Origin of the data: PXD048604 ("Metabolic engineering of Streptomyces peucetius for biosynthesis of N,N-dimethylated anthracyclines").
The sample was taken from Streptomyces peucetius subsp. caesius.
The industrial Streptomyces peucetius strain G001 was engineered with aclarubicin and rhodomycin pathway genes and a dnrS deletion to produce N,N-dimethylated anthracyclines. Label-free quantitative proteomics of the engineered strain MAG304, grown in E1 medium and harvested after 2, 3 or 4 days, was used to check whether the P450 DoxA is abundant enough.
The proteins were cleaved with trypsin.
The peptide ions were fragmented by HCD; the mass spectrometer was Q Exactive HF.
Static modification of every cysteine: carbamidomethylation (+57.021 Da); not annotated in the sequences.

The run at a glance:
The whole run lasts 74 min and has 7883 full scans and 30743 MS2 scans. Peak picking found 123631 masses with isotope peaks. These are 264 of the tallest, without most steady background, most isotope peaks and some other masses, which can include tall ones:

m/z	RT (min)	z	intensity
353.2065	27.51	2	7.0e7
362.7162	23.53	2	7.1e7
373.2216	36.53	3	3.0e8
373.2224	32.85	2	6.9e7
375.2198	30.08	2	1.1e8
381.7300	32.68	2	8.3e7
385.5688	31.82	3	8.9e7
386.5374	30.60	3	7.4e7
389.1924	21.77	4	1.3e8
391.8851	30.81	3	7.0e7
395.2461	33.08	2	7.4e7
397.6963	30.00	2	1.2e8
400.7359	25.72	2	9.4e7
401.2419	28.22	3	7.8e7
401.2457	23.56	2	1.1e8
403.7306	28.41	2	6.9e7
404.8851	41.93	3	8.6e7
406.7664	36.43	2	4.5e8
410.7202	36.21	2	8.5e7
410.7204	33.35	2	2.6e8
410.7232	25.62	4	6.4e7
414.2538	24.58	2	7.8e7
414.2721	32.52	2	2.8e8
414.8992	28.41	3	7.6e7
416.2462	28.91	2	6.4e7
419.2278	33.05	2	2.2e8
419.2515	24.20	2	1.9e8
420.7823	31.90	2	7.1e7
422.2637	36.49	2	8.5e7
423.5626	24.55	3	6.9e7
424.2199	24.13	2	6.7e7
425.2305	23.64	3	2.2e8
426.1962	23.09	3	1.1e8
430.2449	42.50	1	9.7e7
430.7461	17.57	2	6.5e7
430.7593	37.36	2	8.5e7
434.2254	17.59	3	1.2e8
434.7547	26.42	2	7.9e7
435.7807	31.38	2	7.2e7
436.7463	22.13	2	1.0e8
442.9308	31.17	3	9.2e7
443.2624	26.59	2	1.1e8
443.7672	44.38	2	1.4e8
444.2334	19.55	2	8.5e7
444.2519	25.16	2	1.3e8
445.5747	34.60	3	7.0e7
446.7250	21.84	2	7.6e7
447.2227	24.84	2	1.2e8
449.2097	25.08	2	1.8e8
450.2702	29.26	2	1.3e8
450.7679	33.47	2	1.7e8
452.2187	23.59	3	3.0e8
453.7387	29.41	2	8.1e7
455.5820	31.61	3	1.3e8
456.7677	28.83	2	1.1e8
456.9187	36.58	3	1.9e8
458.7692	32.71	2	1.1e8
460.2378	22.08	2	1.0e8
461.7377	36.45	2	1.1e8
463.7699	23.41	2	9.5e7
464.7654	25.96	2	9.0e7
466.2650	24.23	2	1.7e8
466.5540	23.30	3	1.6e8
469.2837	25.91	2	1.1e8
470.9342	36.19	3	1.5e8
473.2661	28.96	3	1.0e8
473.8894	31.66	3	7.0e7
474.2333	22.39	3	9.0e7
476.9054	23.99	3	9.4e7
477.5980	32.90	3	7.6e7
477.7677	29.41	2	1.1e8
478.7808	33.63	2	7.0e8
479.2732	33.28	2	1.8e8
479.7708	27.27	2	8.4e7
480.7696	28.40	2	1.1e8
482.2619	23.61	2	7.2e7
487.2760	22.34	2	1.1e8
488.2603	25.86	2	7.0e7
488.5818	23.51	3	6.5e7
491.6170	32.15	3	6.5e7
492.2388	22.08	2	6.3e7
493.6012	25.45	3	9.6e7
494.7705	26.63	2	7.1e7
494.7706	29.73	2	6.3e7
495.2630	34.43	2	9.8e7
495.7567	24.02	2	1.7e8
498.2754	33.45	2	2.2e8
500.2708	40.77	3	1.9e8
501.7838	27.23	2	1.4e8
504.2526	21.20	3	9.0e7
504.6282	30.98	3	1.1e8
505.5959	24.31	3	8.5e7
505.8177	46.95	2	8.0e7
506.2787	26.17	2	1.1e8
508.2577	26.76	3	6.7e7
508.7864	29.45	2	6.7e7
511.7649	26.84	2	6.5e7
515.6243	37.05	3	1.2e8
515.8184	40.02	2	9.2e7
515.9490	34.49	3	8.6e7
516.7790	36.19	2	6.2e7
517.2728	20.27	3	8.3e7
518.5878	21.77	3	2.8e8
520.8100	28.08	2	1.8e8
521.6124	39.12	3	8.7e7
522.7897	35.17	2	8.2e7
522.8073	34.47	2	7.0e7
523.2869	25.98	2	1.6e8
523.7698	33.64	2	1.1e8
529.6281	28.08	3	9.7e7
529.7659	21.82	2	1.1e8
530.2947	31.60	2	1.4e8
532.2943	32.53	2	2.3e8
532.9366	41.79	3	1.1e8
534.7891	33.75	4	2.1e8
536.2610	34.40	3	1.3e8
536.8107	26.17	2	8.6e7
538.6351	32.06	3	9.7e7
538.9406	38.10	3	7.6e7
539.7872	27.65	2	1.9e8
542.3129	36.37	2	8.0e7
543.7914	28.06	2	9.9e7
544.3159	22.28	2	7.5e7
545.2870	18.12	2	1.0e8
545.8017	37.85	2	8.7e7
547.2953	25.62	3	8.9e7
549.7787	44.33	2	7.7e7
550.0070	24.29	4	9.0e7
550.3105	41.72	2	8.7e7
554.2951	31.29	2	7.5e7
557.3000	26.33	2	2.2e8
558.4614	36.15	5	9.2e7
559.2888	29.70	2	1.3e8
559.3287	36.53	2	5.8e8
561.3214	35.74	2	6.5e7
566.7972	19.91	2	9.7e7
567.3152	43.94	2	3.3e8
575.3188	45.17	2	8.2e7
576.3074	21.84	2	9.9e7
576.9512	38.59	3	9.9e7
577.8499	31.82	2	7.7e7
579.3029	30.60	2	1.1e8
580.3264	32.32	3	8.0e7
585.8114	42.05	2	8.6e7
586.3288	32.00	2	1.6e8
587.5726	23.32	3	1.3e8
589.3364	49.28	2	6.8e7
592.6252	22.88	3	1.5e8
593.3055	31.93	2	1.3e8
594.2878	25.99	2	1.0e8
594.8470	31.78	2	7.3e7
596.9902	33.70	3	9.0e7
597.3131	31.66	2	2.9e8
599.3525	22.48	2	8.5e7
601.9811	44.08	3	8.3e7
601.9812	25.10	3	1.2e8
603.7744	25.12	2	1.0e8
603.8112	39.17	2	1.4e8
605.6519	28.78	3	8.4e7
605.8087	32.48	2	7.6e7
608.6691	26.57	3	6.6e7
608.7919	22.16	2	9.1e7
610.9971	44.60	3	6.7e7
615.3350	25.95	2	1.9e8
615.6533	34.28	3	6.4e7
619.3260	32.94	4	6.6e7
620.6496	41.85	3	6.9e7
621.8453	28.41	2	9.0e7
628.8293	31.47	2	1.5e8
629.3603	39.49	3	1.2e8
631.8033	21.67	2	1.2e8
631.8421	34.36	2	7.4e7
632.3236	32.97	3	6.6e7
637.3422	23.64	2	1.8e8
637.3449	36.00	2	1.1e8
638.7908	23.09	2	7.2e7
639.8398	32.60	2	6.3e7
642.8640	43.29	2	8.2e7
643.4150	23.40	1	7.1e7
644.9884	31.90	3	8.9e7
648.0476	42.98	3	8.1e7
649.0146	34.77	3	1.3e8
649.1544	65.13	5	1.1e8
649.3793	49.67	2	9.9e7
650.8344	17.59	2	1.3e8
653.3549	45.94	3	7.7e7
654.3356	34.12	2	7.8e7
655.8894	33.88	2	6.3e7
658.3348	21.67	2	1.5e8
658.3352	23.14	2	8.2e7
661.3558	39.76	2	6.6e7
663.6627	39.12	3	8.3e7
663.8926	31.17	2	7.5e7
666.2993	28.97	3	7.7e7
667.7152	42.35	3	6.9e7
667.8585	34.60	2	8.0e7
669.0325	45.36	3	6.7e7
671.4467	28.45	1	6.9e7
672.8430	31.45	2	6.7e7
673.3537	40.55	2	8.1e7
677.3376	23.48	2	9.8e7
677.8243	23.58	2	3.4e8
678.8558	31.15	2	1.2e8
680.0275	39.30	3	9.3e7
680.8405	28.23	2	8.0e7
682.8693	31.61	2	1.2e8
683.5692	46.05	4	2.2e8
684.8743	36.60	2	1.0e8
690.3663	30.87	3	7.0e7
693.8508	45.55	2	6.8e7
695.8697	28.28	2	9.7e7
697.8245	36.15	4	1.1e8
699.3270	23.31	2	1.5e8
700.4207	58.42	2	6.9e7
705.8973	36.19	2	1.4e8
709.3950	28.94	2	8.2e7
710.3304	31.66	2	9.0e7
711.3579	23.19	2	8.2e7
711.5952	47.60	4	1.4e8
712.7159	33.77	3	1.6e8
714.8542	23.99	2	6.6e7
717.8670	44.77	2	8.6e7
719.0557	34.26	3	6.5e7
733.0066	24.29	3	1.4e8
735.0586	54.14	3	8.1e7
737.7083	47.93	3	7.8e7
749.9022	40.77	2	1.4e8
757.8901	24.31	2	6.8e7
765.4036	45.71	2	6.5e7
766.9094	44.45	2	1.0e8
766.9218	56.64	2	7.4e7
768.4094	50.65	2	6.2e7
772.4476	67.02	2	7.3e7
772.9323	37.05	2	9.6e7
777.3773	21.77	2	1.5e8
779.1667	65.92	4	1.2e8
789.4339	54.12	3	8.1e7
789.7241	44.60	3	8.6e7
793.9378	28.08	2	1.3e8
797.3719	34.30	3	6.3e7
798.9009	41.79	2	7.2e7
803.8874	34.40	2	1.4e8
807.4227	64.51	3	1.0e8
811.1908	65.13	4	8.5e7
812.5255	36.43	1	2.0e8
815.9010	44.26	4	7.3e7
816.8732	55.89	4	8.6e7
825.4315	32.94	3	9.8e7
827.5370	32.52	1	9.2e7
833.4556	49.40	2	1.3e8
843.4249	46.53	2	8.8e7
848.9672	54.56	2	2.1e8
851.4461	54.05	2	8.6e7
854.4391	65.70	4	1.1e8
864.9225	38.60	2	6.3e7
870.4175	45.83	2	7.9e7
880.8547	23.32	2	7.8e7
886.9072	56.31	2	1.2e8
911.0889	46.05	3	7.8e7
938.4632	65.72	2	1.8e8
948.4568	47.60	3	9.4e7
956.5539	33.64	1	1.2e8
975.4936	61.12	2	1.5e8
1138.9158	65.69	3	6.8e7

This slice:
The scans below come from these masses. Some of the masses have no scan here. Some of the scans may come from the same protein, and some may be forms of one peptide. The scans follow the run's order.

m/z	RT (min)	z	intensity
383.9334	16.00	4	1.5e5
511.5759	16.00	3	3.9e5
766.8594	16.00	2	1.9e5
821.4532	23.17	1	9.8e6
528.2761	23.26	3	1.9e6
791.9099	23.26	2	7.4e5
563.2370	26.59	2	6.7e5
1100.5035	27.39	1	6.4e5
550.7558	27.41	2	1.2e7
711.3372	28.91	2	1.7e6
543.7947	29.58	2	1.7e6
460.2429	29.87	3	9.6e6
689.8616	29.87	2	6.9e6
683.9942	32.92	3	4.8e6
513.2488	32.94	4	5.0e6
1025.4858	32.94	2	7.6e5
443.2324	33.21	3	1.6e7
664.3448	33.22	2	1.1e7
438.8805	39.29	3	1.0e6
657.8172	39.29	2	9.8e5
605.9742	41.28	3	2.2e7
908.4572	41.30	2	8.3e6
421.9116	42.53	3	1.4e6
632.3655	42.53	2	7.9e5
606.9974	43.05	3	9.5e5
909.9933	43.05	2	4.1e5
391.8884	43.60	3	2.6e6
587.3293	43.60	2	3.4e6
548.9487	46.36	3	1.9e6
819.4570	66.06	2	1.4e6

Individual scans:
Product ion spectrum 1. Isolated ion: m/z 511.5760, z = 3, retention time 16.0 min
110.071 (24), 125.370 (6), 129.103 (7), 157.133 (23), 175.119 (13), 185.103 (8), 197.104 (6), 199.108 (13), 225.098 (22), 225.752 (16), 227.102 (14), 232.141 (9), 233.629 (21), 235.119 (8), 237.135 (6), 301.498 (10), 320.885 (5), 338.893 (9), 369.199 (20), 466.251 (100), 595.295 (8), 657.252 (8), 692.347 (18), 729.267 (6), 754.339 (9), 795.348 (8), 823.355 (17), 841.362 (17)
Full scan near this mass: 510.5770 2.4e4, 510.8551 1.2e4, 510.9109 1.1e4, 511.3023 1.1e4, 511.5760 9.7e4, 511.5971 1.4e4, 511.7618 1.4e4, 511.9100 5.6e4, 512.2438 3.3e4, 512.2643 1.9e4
Labelled peaks: 175.119 (y1); 232.141 (y2); 369.199 (y3); 185.103 (y3 2+); 466.251 (y4); 233.629 (y4 2+); 595.295 (y5); 692.347 (y6); 754.339 (b7); 841.362 (b8); 823.355 (b8-H2O); 157.133 (a2); 197.104 (int(SH-CO)); 199.108 (int(PE-CO)); 225.098 (int(SH)); 227.102 (int(PE)); 235.119 (int(PH)); 110.071 (immonium H)
Suggested sequence: AISHSEESPEPHGR [99%]

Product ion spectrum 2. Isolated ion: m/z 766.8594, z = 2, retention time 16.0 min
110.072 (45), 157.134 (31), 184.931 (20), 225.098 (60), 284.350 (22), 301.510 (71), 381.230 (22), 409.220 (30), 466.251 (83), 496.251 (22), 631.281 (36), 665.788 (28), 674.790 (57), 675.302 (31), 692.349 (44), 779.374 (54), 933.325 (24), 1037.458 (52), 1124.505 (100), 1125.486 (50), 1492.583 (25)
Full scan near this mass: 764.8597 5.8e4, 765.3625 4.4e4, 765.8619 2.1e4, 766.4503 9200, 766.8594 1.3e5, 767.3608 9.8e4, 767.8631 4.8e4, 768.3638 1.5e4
Labelled peaks: 466.251 (y4); 692.349 (y6); 779.374 (y7); 1037.458 (y9); 1124.505 (y10); 631.281 (y11 2+); 674.790 (y12 2+); 409.220 (b4); 496.251 (b5); 665.788 (y12-H2O 2+); 157.134 (a2); 225.098 (int(SH)); 110.072 (immonium H)
Suggested sequence: AISHSEESPEPHGR [99%]

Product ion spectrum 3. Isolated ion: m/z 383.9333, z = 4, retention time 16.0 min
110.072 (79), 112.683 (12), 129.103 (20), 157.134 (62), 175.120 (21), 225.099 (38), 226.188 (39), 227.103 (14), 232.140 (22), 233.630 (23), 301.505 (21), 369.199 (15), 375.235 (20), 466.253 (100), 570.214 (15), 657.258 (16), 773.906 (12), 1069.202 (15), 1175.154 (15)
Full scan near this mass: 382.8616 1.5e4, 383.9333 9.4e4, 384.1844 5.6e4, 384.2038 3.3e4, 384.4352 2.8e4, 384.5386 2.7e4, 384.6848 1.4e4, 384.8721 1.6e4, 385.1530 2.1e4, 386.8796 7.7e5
Same neutral mass as scan 1, in a different charge state and at about the same time. Recurring here: that scan's y1, y2, y3, y4 and y4 2+.
Labelled peaks: 175.120 (y1); 232.140 (y2); 369.199 (y3); 466.253 (y4); 233.630 (y4 2+); 157.134 (a2); 225.099 (int(SH)); 227.103 (int(PE)); 110.072 (immonium H)
Suggested sequence: AISHSEESPEPHGR [90%]

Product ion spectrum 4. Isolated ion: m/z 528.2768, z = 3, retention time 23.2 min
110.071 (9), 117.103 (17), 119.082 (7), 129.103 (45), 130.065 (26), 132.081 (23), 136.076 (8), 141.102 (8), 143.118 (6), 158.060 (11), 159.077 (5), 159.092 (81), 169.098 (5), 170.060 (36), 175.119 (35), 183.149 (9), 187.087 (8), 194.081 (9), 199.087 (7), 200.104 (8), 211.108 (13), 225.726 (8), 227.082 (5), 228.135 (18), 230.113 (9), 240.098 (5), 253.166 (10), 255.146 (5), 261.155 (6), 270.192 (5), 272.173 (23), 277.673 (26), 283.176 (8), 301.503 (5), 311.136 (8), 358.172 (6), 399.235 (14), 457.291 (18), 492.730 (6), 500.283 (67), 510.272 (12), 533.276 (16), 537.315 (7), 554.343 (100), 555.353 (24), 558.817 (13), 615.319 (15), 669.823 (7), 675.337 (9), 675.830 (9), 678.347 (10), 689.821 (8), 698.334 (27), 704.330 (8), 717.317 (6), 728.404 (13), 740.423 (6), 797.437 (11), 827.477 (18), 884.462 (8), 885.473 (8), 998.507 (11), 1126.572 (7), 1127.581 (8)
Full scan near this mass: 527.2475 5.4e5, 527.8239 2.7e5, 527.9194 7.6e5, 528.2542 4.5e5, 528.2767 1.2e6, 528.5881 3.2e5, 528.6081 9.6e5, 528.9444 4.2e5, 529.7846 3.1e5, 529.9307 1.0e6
Labelled peaks: 175.119 (y1); 272.173 (y2); 457.291 (y4); 554.343 (y5); 277.673 (y5 2+); 740.423 (y6); 797.437 (y7); 884.462 (y8); 998.507 (y9); 1126.572 (y10); 678.347 (y12 2+); 228.135 (b2); 255.146 (y2-NH3); 537.315 (y5-NH3); 669.823 (y12-NH3 2+); 211.108 (b2-NH3); 283.176 (int(PGK)); 358.172 (int(QTQ)); 159.092 (immonium W); 885.473 (y8 isotope); 1127.581 (y10 isotope)
Suggested sequence: VQTQQNSGWPGKPR [99%]

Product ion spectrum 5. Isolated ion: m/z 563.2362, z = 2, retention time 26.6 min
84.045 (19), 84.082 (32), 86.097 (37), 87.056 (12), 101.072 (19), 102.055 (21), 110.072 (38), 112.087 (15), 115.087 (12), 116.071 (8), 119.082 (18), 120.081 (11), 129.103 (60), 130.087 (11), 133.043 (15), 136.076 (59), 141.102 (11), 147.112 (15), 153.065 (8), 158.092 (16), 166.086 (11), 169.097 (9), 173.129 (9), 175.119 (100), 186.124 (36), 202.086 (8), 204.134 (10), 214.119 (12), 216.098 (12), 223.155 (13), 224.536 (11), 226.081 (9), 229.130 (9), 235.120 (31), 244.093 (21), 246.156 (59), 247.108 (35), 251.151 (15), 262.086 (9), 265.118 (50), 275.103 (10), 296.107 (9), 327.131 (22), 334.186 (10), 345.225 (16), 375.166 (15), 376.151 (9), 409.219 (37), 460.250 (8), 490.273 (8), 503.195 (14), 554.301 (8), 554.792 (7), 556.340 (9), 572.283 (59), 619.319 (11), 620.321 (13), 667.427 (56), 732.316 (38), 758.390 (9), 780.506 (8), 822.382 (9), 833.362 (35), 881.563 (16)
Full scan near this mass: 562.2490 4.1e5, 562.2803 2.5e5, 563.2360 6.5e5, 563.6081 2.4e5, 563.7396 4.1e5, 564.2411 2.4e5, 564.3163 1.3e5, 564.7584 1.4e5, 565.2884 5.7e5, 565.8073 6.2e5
Labelled peaks: 175.119 (y1); 246.156 (y2); 409.219 (y3); 572.283 (y4); 732.316 (y5); 833.362 (y6); 158.092 (y1-NH3); 229.130 (y2-NH3); 275.103 (b2-H2O); 376.151 (b3-H2O); 102.055 (a1); 265.118 (a2); 84.045 (immonium E-H2O); 112.087 (immonium R-NH3); 133.043 (immonium C(cam)); 136.076 (immonium Y)
Suggested sequence: EYTCYYAR [99%]

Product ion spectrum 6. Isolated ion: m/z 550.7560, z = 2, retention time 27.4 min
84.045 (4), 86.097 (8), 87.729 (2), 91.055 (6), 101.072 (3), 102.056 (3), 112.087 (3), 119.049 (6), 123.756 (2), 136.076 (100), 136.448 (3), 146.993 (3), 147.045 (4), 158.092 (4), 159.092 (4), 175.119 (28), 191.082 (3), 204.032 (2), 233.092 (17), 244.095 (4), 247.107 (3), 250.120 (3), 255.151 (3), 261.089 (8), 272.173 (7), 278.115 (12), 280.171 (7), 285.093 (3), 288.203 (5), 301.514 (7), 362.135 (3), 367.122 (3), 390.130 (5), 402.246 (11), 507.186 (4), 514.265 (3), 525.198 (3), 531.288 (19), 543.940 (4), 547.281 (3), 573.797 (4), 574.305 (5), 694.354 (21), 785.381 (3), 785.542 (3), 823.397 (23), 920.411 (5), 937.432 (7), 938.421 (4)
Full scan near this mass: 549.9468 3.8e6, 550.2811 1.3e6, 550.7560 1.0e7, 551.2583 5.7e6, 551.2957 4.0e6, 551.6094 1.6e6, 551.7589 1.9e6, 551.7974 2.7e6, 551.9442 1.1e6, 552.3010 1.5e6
Labelled peaks: 175.119 (y1); 288.203 (y2); 402.246 (y3); 531.288 (y4); 694.354 (y5); 823.397 (y6); 937.432 (y7); 278.115 (b2); 158.092 (y1-NH3); 514.265 (y4-NH3); 920.411 (y7-NH3); 261.089 (b2-NH3); 390.130 (b3-NH3); 250.120 (a2); 244.095 (int(NE)); 84.045 (immonium E-H2O); 86.097 (immonium L/I); 102.056 (immonium E); 112.087 (immonium R-NH3); 136.076 (immonium Y)
Suggested sequence: YNEYENLR [99%]

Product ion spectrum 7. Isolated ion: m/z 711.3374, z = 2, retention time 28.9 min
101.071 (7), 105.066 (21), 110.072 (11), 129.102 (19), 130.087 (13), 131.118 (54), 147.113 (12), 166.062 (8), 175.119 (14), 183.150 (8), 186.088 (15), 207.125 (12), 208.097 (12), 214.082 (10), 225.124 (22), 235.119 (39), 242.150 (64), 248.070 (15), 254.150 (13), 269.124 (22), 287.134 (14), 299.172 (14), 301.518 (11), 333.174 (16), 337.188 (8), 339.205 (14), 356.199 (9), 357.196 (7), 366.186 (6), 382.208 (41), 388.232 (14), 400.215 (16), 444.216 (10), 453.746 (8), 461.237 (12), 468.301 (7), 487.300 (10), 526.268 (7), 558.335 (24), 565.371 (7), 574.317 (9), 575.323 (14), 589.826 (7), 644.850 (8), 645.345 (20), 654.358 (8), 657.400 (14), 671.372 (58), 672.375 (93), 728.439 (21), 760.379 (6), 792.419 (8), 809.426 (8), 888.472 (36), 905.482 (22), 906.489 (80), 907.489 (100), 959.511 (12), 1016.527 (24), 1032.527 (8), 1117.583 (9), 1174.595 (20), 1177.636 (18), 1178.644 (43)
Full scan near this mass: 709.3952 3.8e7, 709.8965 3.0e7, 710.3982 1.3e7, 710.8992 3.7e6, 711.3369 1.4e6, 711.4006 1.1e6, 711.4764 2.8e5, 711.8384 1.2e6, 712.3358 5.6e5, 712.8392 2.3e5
Labelled peaks: 175.119 (y1); 388.232 (y4); 487.300 (y5); 558.335 (y6); 657.400 (y7); 728.439 (y8); 888.472 (y9); 959.511 (y10); 1016.527 (y11); 1117.583 (y12); 1174.595 (y13); 248.070 (b2)
Suggested sequence: SCGTGACAVAVAAAR [99%]

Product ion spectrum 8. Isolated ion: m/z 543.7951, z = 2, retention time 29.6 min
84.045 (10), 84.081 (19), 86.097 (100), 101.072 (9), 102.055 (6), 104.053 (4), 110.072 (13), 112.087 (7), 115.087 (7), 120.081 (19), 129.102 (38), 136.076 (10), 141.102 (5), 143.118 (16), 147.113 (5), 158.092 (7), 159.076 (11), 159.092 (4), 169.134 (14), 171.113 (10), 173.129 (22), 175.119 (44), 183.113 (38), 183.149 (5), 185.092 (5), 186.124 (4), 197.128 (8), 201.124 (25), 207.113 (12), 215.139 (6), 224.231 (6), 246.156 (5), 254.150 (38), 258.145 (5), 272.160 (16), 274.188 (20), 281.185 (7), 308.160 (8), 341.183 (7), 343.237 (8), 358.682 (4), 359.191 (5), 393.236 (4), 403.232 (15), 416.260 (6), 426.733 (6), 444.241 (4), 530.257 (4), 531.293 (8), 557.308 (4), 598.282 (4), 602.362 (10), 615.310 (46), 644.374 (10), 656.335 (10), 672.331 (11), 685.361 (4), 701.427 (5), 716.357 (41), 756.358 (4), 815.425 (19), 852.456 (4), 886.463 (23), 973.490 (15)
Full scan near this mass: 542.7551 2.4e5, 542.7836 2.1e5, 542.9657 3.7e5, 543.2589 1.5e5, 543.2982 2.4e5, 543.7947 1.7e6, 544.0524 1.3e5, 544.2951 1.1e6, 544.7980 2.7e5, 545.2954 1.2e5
Labelled peaks: 175.119 (y1); 274.188 (y2); 403.232 (y3); 615.310 (y5); 308.160 (y5 2+); 716.357 (y6); 358.682 (y6 2+); 815.425 (y7); 886.463 (y8); 973.490 (y9); 201.124 (b2); 272.160 (b3); 158.092 (y1-NH3); 598.282 (y5-NH3); 183.113 (b2-H2O); 254.150 (b3-H2O); 173.129 (a2); 143.118 (int(AV-CO)); 159.076 (int(SA)); 171.113 (int(AV)); 258.145 (int(SAV)); 359.191 (int(SAVT)); 84.045 (immonium E-H2O); 86.097 (immonium L/I); 102.055 (immonium E); 112.087 (immonium R-NH3)
Suggested sequence: ISAVTPDEVR [99%]

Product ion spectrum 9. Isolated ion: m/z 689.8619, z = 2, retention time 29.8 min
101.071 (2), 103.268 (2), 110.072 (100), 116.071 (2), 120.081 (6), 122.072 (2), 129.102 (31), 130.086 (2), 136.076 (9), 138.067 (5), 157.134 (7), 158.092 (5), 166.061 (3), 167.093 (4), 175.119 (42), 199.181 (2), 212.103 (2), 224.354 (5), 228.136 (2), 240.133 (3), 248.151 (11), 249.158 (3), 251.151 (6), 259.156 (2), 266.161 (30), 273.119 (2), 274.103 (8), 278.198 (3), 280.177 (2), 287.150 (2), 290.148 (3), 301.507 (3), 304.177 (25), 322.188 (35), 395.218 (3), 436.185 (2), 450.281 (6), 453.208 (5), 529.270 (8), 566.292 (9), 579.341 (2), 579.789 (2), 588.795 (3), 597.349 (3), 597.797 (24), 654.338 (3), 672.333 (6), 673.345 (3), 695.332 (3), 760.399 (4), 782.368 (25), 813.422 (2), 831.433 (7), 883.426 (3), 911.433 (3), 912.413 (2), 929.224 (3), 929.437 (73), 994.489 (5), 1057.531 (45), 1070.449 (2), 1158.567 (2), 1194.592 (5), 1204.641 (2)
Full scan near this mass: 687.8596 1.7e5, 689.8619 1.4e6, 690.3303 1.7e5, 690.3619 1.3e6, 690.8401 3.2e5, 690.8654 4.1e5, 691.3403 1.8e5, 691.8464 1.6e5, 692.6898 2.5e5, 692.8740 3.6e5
Labelled peaks: 175.119 (y1); 290.148 (y2); 453.208 (y3); 566.292 (y4); 695.332 (y5); 782.368 (y6); 929.437 (y7); 1057.531 (y8); 529.270 (y8 2+); 1194.592 (y9); 597.797 (y9 2+); 654.338 (y10 2+); 322.188 (b3); 450.281 (b4); 597.349 (b5); 813.422 (b7); 158.092 (y1-NH3); 273.119 (y2-NH3); 436.185 (y3-NH3); 911.433 (y7-H2O); 912.413 (y7-NH3); 588.795 (y9-H2O 2+); 304.177 (b3-H2O); 579.341 (b5-H2O); 157.134 (a2); 251.151 (int(LH)); 266.161 (int(HK)); 110.072 (immonium H); 120.081 (immonium F); 136.076 (immonium Y)
Suggested sequence: ALHKFSEIYDR [99%]

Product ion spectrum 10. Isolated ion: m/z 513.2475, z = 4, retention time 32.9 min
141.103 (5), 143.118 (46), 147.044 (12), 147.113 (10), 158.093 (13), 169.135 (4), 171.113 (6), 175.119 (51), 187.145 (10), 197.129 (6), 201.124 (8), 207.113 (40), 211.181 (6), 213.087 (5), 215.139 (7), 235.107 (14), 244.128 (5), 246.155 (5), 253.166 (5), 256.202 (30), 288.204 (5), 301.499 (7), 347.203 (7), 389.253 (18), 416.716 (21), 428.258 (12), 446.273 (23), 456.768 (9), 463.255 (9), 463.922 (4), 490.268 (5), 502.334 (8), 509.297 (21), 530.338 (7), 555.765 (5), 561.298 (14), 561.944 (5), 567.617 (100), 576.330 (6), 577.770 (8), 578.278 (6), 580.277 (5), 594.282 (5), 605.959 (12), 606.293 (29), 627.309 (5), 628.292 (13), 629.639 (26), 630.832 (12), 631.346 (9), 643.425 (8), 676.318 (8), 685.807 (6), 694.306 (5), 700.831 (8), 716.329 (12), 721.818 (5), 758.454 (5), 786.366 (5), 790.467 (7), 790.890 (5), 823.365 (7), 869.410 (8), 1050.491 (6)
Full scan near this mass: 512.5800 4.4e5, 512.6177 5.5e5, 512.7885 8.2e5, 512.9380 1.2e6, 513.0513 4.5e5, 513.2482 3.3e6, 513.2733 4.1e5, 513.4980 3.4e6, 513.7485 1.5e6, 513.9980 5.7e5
Labelled peaks: 175.119 (y1); 246.155 (y2); 347.203 (y3); 446.273 (y4); 561.298 (y5); 676.318 (y6); 416.716 (y7 2+); 555.765 (y9 2+); 606.293 (y10 2+); 716.329 (y12 2+); 567.617 (y14 3+); 605.959 (y15 3+); 629.639 (y16 3+); 235.107 (b2); 158.093 (y1-NH3); 428.258 (y4-H2O); 207.113 (a2); 201.124 (int(VT))
Suggested sequence: YADLRGYTYDRDDVTAR [99%]

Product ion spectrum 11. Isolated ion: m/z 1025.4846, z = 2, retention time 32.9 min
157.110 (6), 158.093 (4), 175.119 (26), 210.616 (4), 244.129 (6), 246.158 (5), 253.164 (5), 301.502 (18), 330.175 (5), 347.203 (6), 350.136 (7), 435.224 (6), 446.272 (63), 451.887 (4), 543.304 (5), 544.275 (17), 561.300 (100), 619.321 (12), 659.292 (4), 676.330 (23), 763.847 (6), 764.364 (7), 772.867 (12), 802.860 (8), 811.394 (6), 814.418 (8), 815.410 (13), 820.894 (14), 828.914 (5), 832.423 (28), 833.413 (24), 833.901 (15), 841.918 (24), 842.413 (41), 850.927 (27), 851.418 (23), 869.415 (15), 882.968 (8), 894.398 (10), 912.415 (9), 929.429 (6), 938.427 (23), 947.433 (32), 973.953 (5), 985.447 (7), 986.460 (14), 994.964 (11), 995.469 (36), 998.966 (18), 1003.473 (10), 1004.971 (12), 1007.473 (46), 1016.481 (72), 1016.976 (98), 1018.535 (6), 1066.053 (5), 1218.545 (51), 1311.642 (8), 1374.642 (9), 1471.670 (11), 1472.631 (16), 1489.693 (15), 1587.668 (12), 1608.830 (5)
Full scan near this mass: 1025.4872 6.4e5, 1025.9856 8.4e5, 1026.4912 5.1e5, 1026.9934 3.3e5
Same neutral mass as scan 10, at another charge and at about the same time. The peaks in common include that scan's y1, y2, y3, y4 and y5.
Labelled peaks: 175.119 (y1); 246.158 (y2); 347.203 (y3); 446.272 (y4); 561.300 (y5); 832.423 (y7); 850.927 (y14 2+); 350.136 (b3); 619.321 (b5); 676.330 (b6); 1218.545 (b10); 1374.642 (b11); 1489.693 (b12); 802.860 (b13 2+); 938.427 (b16 2+); 157.110 (y1-H2O); 158.093 (y1-NH3); 330.175 (y3-NH3); 544.275 (y5-NH3); 659.292 (y6-NH3); 814.418 (y7-H2O); 815.410 (y7-NH3); 929.429 (y8-H2O); 841.918 (y14-H2O 2+); 842.413 (y14-NH3 2+); 1471.670 (b12-H2O); 1472.631 (b12-NH3); 1587.668 (b13-NH3); 894.398 (b15-NH3 2+); 1016.481 (precursor-H2O 2+); 1016.976 (precursor-NH3 2+)
Suggested sequence: YADLRGYTYDRDDVTAR [99%]

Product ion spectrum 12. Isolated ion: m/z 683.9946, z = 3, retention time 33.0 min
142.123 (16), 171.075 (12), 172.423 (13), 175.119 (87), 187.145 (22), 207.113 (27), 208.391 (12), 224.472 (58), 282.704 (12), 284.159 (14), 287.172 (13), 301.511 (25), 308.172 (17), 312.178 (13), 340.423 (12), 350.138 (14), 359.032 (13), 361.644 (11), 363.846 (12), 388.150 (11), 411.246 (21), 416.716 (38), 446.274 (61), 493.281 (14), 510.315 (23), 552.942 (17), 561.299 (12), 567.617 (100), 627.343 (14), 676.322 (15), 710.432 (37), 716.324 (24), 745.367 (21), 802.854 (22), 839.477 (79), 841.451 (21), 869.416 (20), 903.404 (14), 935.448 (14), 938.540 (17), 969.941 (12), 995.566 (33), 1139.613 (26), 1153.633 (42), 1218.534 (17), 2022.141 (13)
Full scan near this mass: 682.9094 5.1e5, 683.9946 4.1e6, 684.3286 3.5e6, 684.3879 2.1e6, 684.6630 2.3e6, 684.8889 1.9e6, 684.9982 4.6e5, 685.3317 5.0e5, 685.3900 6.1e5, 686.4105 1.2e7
Same neutral mass as scan 10, in a different charge state and at about the same time. Recurring here: scan 10's y1, y4, y5, y6, y7 2+, y12 2+ and y14 3+.
Labelled peaks: 175.119 (y1); 446.274 (y4); 561.299 (y5); 676.322 (y6); 416.716 (y7 2+); 716.324 (y12 2+); 567.617 (y14 3+); 350.138 (b3); 1218.534 (b10); 802.854 (b13 2+); 935.448 (y16-NH3 2+); 207.113 (a2)
Suggested sequence: YADLRGYTYDRDDVTAR [90%]

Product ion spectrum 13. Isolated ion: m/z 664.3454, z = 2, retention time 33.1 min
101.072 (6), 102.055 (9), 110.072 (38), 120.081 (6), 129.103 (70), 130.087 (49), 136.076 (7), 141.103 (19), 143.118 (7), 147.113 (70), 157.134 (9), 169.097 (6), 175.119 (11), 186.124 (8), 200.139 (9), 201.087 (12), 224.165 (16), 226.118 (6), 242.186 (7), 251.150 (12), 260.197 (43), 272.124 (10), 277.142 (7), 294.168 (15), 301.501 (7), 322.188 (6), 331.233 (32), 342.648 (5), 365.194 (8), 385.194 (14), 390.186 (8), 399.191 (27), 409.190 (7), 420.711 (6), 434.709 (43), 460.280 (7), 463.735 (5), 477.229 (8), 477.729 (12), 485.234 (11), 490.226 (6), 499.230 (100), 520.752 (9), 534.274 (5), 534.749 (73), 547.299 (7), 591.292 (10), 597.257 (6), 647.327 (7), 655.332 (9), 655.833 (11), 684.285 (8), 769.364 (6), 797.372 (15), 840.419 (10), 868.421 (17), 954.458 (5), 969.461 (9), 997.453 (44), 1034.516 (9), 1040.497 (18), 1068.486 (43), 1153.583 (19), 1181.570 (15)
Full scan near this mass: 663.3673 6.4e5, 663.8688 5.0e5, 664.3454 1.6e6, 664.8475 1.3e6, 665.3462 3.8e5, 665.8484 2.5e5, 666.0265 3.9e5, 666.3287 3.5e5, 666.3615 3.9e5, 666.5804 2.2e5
Labelled peaks: 147.113 (y1); 260.197 (y2); 331.233 (y3); 460.280 (y4); 1034.516 (y10); 294.168 (b2); 409.190 (b3); 597.257 (b5); 684.285 (b6); 342.648 (b6 2+); 797.372 (b7); 399.191 (b7 2+); 868.421 (b8); 434.709 (b8 2+); 997.453 (b9); 499.230 (b9 2+); 1068.486 (b10); 534.749 (b10 2+); 1181.570 (b11); 591.292 (b11 2+); 129.103 (y1-H2O); 130.087 (y1-NH3); 242.186 (y2-H2O); 277.142 (b2-NH3); 390.186 (b7-H2O 2+); 490.226 (b9-H2O 2+); 840.419 (a8); 969.461 (a9); 1040.497 (a10); 1153.583 (a11); 655.332 (precursor-H2O 2+); 655.833 (precursor-NH3 2+); 201.087 (int(AE)); 272.124 (int(AEA)); 102.055 (immonium E); 110.072 (immonium H)
Suggested sequence: HRDGMSLAEALK [99%]

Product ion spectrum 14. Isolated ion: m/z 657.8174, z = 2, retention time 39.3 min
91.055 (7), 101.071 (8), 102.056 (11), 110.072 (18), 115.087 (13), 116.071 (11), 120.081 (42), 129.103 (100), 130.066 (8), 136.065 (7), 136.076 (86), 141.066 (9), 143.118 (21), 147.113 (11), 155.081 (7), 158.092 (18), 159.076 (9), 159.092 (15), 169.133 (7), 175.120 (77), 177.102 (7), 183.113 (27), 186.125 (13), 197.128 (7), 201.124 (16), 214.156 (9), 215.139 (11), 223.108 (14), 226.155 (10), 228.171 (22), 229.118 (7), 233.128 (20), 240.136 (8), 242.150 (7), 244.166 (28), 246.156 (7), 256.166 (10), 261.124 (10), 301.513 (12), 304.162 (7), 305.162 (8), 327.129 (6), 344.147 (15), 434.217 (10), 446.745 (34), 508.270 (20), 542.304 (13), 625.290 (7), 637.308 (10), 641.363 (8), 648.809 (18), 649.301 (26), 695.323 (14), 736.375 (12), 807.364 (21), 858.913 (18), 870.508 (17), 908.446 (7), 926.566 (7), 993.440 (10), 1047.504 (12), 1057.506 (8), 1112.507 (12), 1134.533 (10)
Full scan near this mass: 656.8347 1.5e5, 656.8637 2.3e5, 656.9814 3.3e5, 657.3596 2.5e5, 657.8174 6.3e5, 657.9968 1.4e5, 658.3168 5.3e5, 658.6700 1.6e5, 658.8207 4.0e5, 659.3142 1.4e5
Labelled peaks: 175.120 (y1); 508.270 (y3); 637.308 (y4); 736.375 (y5); 446.745 (y6 2+); 807.364 (b7); 993.440 (b8); 158.092 (y1-NH3); 305.162 (y2-NH3); 1047.504 (y8-NH3); 1134.533 (y9-NH3); 223.108 (a2); 648.809 (precursor-H2O 2+); 649.301 (precursor-NH3 2+); 201.124 (int(VE-CO)); 229.118 (int(VE)); 102.056 (immonium E); 120.081 (immonium F); 136.076 (immonium Y); 159.092 (immonium W)
Suggested sequence: YSGDRVEWFR [99%]

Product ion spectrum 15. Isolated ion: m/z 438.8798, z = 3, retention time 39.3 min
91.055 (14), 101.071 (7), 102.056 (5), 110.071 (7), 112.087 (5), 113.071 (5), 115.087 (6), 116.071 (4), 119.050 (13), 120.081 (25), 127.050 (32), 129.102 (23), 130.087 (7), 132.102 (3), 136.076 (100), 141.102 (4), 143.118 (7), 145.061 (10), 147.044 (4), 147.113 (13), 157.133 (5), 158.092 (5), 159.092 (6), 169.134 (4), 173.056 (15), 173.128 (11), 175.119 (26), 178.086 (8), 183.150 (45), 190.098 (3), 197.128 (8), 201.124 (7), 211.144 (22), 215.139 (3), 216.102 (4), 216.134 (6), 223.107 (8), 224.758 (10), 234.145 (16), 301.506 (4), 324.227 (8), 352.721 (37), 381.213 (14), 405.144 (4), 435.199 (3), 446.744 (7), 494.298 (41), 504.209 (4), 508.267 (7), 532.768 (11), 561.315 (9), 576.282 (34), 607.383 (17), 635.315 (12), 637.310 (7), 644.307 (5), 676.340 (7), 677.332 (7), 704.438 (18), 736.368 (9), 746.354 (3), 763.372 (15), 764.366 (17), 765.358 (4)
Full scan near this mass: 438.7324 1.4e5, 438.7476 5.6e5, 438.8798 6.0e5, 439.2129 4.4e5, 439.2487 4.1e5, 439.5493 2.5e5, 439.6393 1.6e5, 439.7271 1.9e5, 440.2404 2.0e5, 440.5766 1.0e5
Same neutral mass as scan 14, in a different charge state and at about the same time. Recurring here: scan 14's y1, y3, y4 and y6 2+.
Labelled peaks: 175.119 (y1); 508.267 (y3); 637.310 (y4); 446.744 (y6 2+); 532.768 (y8 2+); 576.282 (y9 2+); 158.092 (y1-NH3); 405.144 (b4-H2O); 223.107 (a2); 102.056 (immonium E); 112.087 (immonium R-NH3); 120.081 (immonium F); 136.076 (immonium Y); 159.092 (immonium W)
Suggested sequence: YSGDRVEWFR [99%]
Likely also present: GDPILFSK (2+), giving 147.113 (y1); 173.056 (b2); 234.145 (y2); 381.213 (y3); 494.298 (y4); 607.383 (y5); 704.438 (y6)

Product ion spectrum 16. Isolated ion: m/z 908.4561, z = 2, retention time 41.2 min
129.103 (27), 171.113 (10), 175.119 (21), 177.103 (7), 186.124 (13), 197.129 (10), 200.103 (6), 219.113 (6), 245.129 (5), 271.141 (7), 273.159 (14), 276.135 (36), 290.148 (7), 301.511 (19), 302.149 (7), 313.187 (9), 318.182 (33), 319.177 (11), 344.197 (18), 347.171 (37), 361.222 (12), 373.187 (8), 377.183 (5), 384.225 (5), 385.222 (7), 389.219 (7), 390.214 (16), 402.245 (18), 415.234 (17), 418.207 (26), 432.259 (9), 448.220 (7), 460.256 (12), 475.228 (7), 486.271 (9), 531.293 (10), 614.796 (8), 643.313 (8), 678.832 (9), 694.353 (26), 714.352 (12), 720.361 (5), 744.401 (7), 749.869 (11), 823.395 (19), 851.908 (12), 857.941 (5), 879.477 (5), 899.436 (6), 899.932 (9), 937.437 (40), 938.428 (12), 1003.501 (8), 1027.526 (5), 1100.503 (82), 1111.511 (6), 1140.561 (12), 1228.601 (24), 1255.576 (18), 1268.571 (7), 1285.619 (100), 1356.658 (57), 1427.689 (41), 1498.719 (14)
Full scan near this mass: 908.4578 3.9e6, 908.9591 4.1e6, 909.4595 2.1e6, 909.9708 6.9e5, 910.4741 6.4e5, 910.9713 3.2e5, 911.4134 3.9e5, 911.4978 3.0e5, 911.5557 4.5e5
Relative to scan 6, this peptide measures about 715.40 Da heavier. Shared peaks include scan 6's y1, y3, y5, y6 and y7.
Labelled peaks: 175.119 (y1); 402.245 (y3); 694.353 (y5); 823.395 (y6); 937.437 (y7); 1100.503 (y8); 1228.601 (y9); 614.796 (y9 2+); 1356.658 (y11); 678.832 (y11 2+); 1427.689 (y12); 714.352 (y12 2+); 1498.719 (y13); 749.869 (y13 2+); 851.908 (y15 2+); 171.113 (b2); 318.182 (b3); 389.219 (b4); 460.256 (b5); 531.293 (b6); 879.477 (b9); 1285.619 (b12); 643.313 (b12 2+); 385.222 (y3-NH3); 361.222 (a4); 432.259 (a5); 899.932 (precursor-NH3 2+); 186.124 (int(GK)); 200.103 (int(AAG)); 219.113 (int(FA)); 271.141 (int(AAAG)); 276.135 (int(GFA)); 290.148 (int(FAA)); 347.171 (int(GFAA))
Suggested sequence: IGFAAAGKYNEYENLR [99%]

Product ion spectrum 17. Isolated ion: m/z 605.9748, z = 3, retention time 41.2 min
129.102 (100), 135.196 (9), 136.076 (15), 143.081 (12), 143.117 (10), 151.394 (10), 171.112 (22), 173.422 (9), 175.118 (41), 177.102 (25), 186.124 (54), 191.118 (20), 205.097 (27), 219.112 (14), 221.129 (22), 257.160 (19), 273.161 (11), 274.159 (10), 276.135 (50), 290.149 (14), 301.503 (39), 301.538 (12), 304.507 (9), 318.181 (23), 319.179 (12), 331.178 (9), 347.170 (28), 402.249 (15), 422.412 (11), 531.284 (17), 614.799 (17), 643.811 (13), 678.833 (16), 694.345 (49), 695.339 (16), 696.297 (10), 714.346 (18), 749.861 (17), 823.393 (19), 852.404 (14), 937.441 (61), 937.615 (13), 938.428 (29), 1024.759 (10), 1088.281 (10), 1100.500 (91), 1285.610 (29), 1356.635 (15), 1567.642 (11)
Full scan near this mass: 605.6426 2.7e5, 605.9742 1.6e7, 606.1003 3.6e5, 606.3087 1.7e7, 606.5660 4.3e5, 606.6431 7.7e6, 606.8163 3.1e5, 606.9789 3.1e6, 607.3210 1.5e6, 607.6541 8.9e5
The same neutral mass as scan 16, in a different charge state and at about the same time. Shared peaks include scan 16's y6, y7, y8, y9 2+, y11, y11 2+, y12 2+ and y13 2+.
Labelled peaks: 175.118 (y1); 402.249 (y3); 694.345 (y5); 823.393 (y6); 937.441 (y7); 1100.500 (y8); 614.799 (y9 2+); 1356.635 (y11); 678.833 (y11 2+); 714.346 (y12 2+); 749.861 (y13 2+); 171.112 (b2); 318.181 (b3); 531.284 (b6); 1285.610 (b12); 143.117 (a2); 143.081 (int(AA)); 177.102 (int(GF-CO)); 186.124 (int(GK)); 191.118 (int(FA-CO)); 205.097 (int(GF)); 219.112 (int(FA)); 257.160 (int(AGK)); 276.135 (int(GFA)); 290.149 (int(FAA)); 347.170 (int(GFAA)); 136.076 (immonium Y)
Suggested sequence: IGFAAAGKYNEYENLR [99%]

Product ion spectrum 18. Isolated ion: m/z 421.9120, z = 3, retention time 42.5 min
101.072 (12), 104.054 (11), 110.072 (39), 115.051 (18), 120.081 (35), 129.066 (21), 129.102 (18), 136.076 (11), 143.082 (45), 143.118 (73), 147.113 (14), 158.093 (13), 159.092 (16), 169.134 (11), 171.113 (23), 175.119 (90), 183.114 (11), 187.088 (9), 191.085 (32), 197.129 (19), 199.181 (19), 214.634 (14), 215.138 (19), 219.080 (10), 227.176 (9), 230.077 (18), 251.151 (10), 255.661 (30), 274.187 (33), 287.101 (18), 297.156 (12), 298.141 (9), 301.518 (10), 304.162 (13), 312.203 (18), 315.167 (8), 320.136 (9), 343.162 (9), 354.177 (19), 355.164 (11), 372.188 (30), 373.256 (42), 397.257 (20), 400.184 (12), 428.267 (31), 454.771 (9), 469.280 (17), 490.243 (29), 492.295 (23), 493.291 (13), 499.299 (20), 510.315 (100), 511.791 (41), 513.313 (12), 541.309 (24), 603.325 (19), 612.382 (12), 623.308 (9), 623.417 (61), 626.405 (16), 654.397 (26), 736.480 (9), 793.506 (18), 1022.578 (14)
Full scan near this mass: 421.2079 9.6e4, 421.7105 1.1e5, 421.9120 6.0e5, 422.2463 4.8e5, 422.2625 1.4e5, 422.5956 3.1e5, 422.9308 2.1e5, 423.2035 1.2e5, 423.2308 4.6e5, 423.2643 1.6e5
Labelled peaks: 175.119 (y1); 274.187 (y2); 373.256 (y3); 510.315 (y4); 255.661 (y4 2+); 312.203 (y5 2+); 736.480 (y6); 793.506 (y7); 397.257 (y7 2+); 454.771 (y8 2+); 1022.578 (y10); 511.791 (y10 2+); 129.066 (b2); 158.093 (y1-NH3); 493.291 (y4-NH3); 101.072 (a2); 230.077 (int(GGD)); 287.101 (int(GGDG)); 343.162 (int(IGGD)); 110.072 (immonium H)
Suggested sequence: AGIGGDGLLHVVR [99%]

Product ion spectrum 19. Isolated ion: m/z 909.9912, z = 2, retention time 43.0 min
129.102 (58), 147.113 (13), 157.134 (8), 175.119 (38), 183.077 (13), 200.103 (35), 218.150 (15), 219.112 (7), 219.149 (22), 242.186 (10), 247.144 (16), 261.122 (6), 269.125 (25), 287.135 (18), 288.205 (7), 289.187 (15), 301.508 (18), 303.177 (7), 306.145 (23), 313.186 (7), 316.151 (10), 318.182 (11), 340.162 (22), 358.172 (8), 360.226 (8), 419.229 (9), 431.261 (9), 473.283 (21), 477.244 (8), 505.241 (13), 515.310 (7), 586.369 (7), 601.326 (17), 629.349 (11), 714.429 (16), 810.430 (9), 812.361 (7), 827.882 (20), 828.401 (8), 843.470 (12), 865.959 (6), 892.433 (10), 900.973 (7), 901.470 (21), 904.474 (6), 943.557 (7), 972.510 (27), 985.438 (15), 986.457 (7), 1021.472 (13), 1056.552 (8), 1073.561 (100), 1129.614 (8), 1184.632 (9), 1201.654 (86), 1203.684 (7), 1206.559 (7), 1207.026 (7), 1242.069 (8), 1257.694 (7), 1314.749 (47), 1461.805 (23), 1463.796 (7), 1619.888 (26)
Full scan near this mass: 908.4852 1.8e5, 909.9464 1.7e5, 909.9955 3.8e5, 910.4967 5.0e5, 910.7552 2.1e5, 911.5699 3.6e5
Labelled peaks: 175.119 (y1); 303.177 (y2); 473.283 (y4); 586.369 (y5); 714.429 (y6); 843.470 (y7); 972.510 (y8); 1073.561 (y9); 1201.654 (y10); 601.326 (y10 2+); 1314.749 (y11); 1461.805 (y12); 1619.888 (y14); 200.103 (b2); 287.135 (b3); 358.172 (b4); 505.241 (b5); 1184.632 (y10-NH3); 865.959 (y15-NH3 2+); 183.077 (b2-NH3); 269.125 (b3-H2O); 340.162 (b4-H2O); 477.244 (a5); 901.470 (precursor-NH3 2+); 219.112 (int(AF)); 242.186 (int(LK)); 306.145 (int(SAF)); 419.229 (int(SAFL))
Suggested sequence: AQSAFLKTEEQLGIQR [99%]
Likely also present: VDTMDGAADKAAELAAAAK (2+), giving 147.113 (y1); 218.150 (y2); 289.187 (y3); 316.151 (b3); 360.226 (y4); 431.261 (y5); 943.557 (y10)

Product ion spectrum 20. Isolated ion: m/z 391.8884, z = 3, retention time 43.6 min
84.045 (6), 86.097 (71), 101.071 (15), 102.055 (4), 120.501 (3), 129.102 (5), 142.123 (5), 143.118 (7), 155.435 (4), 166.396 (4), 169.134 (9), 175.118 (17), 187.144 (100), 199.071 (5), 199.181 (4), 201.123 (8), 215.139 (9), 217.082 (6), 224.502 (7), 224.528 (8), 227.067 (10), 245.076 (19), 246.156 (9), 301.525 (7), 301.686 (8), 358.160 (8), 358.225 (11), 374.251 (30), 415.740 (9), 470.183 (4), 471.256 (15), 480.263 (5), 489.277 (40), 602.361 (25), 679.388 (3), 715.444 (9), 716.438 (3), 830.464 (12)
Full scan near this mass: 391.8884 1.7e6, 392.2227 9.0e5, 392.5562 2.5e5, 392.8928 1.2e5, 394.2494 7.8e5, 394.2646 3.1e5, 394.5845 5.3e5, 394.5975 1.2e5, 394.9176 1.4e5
Labelled peaks: 175.118 (y1); 246.156 (y2); 374.251 (y3); 489.277 (y4); 602.361 (y5); 301.686 (y5 2+); 715.444 (y6); 358.225 (y6 2+); 830.464 (y7); 415.740 (y7 2+); 480.263 (y8 2+); 215.139 (b2); 471.256 (y8-H2O 2+); 187.144 (a2); 217.082 (int(ED-CO)); 227.067 (int(ED-H2O)); 245.076 (int(ED)); 358.160 (int(IED)); 84.045 (immonium E-H2O); 86.097 (immonium L/I); 102.055 (immonium E)
Suggested sequence: TIEDLLDKAR [99%]

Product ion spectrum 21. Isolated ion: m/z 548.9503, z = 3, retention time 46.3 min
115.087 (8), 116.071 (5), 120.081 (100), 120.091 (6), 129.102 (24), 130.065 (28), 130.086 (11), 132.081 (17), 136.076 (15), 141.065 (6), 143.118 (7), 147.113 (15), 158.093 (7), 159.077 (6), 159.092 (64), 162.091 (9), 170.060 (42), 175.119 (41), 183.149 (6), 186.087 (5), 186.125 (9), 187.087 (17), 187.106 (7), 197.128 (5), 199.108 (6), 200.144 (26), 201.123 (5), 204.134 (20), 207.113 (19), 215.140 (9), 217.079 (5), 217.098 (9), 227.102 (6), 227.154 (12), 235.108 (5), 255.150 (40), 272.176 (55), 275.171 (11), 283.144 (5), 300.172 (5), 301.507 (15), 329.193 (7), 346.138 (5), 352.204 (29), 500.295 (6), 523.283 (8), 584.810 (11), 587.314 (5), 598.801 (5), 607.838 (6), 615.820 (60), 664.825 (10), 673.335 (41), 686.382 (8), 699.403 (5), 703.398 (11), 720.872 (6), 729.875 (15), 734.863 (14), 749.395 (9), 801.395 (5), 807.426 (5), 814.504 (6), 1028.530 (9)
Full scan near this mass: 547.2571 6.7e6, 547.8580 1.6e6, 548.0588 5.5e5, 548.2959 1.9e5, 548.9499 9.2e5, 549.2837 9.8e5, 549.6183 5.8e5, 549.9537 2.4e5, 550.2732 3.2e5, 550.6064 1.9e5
Labelled peaks: 147.113 (y1); 204.134 (y2); 275.171 (y3); 584.810 (y11 2+); 749.395 (y14 2+); 235.108 (b2); 129.102 (y1-H2O); 130.086 (y1-NH3); 186.125 (y2-H2O); 187.106 (y2-NH3); 217.098 (b2-H2O); 346.138 (b3-H2O); 207.113 (a2); 120.081 (immonium F); 136.076 (immonium Y)
Suggested sequence: FSEIYDRIGFAAAGK [90%] / WINGQGGLDWSVRR with an M+1 precursor [5%]
More than one sequence is compatible with the scan.

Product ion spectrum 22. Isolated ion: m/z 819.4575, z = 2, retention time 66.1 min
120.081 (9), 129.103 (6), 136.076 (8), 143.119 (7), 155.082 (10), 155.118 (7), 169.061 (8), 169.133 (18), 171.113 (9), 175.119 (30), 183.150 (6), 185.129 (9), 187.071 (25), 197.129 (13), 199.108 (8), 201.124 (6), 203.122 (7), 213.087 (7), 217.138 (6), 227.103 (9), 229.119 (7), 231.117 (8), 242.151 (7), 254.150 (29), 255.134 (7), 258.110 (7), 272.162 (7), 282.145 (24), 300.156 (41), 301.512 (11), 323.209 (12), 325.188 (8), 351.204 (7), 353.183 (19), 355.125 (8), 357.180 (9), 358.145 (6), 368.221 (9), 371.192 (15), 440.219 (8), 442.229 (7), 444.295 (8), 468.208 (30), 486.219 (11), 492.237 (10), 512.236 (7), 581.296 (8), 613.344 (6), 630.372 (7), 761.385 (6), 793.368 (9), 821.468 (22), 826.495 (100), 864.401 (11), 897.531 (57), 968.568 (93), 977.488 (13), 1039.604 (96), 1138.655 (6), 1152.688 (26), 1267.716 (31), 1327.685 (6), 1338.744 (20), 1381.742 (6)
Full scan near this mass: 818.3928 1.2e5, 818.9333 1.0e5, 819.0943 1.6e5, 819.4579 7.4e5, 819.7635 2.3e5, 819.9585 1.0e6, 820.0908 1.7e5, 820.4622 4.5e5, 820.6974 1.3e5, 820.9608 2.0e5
Labelled peaks: 175.119 (y1); 444.295 (y4); 630.372 (y5); 826.495 (y7); 897.531 (y8); 968.568 (y9); 1039.604 (y10); 1152.688 (y11); 1267.716 (y12); 1338.744 (y13); 187.071 (b2); 300.156 (b3); 371.192 (b4); 486.219 (b5); 613.344 (y5-NH3); 169.061 (b2-H2O); 282.145 (b3-H2O); 353.183 (b4-H2O); 468.208 (b5-H2O); 581.296 (b6-H2O); 272.162 (a3); 143.119 (int(GI-CO)); 169.133 (int(PV-CO)); 171.113 (int(GI)); 185.129 (int(IA)); 197.129 (int(PV)); 201.124 (int(DL-CO)); 229.119 (int(DL)); 242.151 (int(GIA)); 357.180 (int(GIAD))
Suggested sequence: EGIADLAAAPVWGLVR [99%]

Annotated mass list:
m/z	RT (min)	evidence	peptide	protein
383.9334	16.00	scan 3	AISHSEESPEPHGR	-
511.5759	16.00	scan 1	AISHSEESPEPHGR	-
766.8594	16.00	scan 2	AISHSEESPEPHGR	-
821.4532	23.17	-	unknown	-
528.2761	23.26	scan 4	VQTQQNSGWPGKPR	-
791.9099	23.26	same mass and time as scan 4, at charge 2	VQTQQNSGWPGKPR	-
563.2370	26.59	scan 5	EYTCYYAR	Insulinase family protein (A0ABY6IGE6)
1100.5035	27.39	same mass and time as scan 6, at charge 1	YNEYENLR	prcA
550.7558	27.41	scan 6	YNEYENLR	prcA
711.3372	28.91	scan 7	SCGTGACAVAVAAAR	dapF
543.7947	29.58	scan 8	ISAVTPDEVR	Insulinase family protein (A0ABY6IGE6)
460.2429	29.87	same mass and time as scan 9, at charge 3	ALHKFSEIYDR	prcA
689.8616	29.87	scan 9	ALHKFSEIYDR	prcA
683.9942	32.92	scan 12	YADLRGYTYDRDDVTAR	prcA
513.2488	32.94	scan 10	YADLRGYTYDRDDVTAR	prcA
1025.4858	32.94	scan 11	YADLRGYTYDRDDVTAR	prcA
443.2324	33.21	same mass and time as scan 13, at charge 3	HRDGMSLAEALK	prcA
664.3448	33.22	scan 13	HRDGMSLAEALK	prcA
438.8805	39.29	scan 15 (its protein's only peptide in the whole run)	YSGDRVEWFR	DUF2550 domain-containing protein (A0ABY6IFC4) (rests on one peptide)
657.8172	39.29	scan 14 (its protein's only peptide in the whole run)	YSGDRVEWFR	DUF2550 domain-containing protein (A0ABY6IFC4) (rests on one peptide)
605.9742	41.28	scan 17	IGFAAAGKYNEYENLR	prcA
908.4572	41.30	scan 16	IGFAAAGKYNEYENLR	prcA
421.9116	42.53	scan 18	AGIGGDGLLHVVR	dapF
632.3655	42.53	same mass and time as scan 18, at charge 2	AGIGGDGLLHVVR	dapF
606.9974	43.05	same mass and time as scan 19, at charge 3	AQSAFLKTEEQLGIQR	-
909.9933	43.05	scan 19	AQSAFLKTEEQLGIQR	-
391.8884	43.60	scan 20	TIEDLLDKAR	-
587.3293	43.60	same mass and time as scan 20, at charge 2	TIEDLLDKAR	-
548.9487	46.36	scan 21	FSEIYDRIGFAAAGK	prcA
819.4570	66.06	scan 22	EGIADLAAAPVWGLVR	-

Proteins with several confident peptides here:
- Scans 5 and 8: 2 peptides of Insulinase family protein (OGH68_27130, A0ABY6IGE6). These scans cover residues 115-122 and 418-427 of its 459 residues.
- Scans 6, 9, 10, 11, 12, 13, 16, 17 and 21: 6 peptides of Proteasome subunit alpha (prcA, A0ABY6I2K3). These scans cover residues 49-75, 81-97 and 170-181 of its 277 residues.
- Scans 7 and 18: 2 peptides of Diaminopimelate epimerase (dapF, A0ABY6IFA7). These scans cover residues 49-61 and 232-246 of its 304 residues.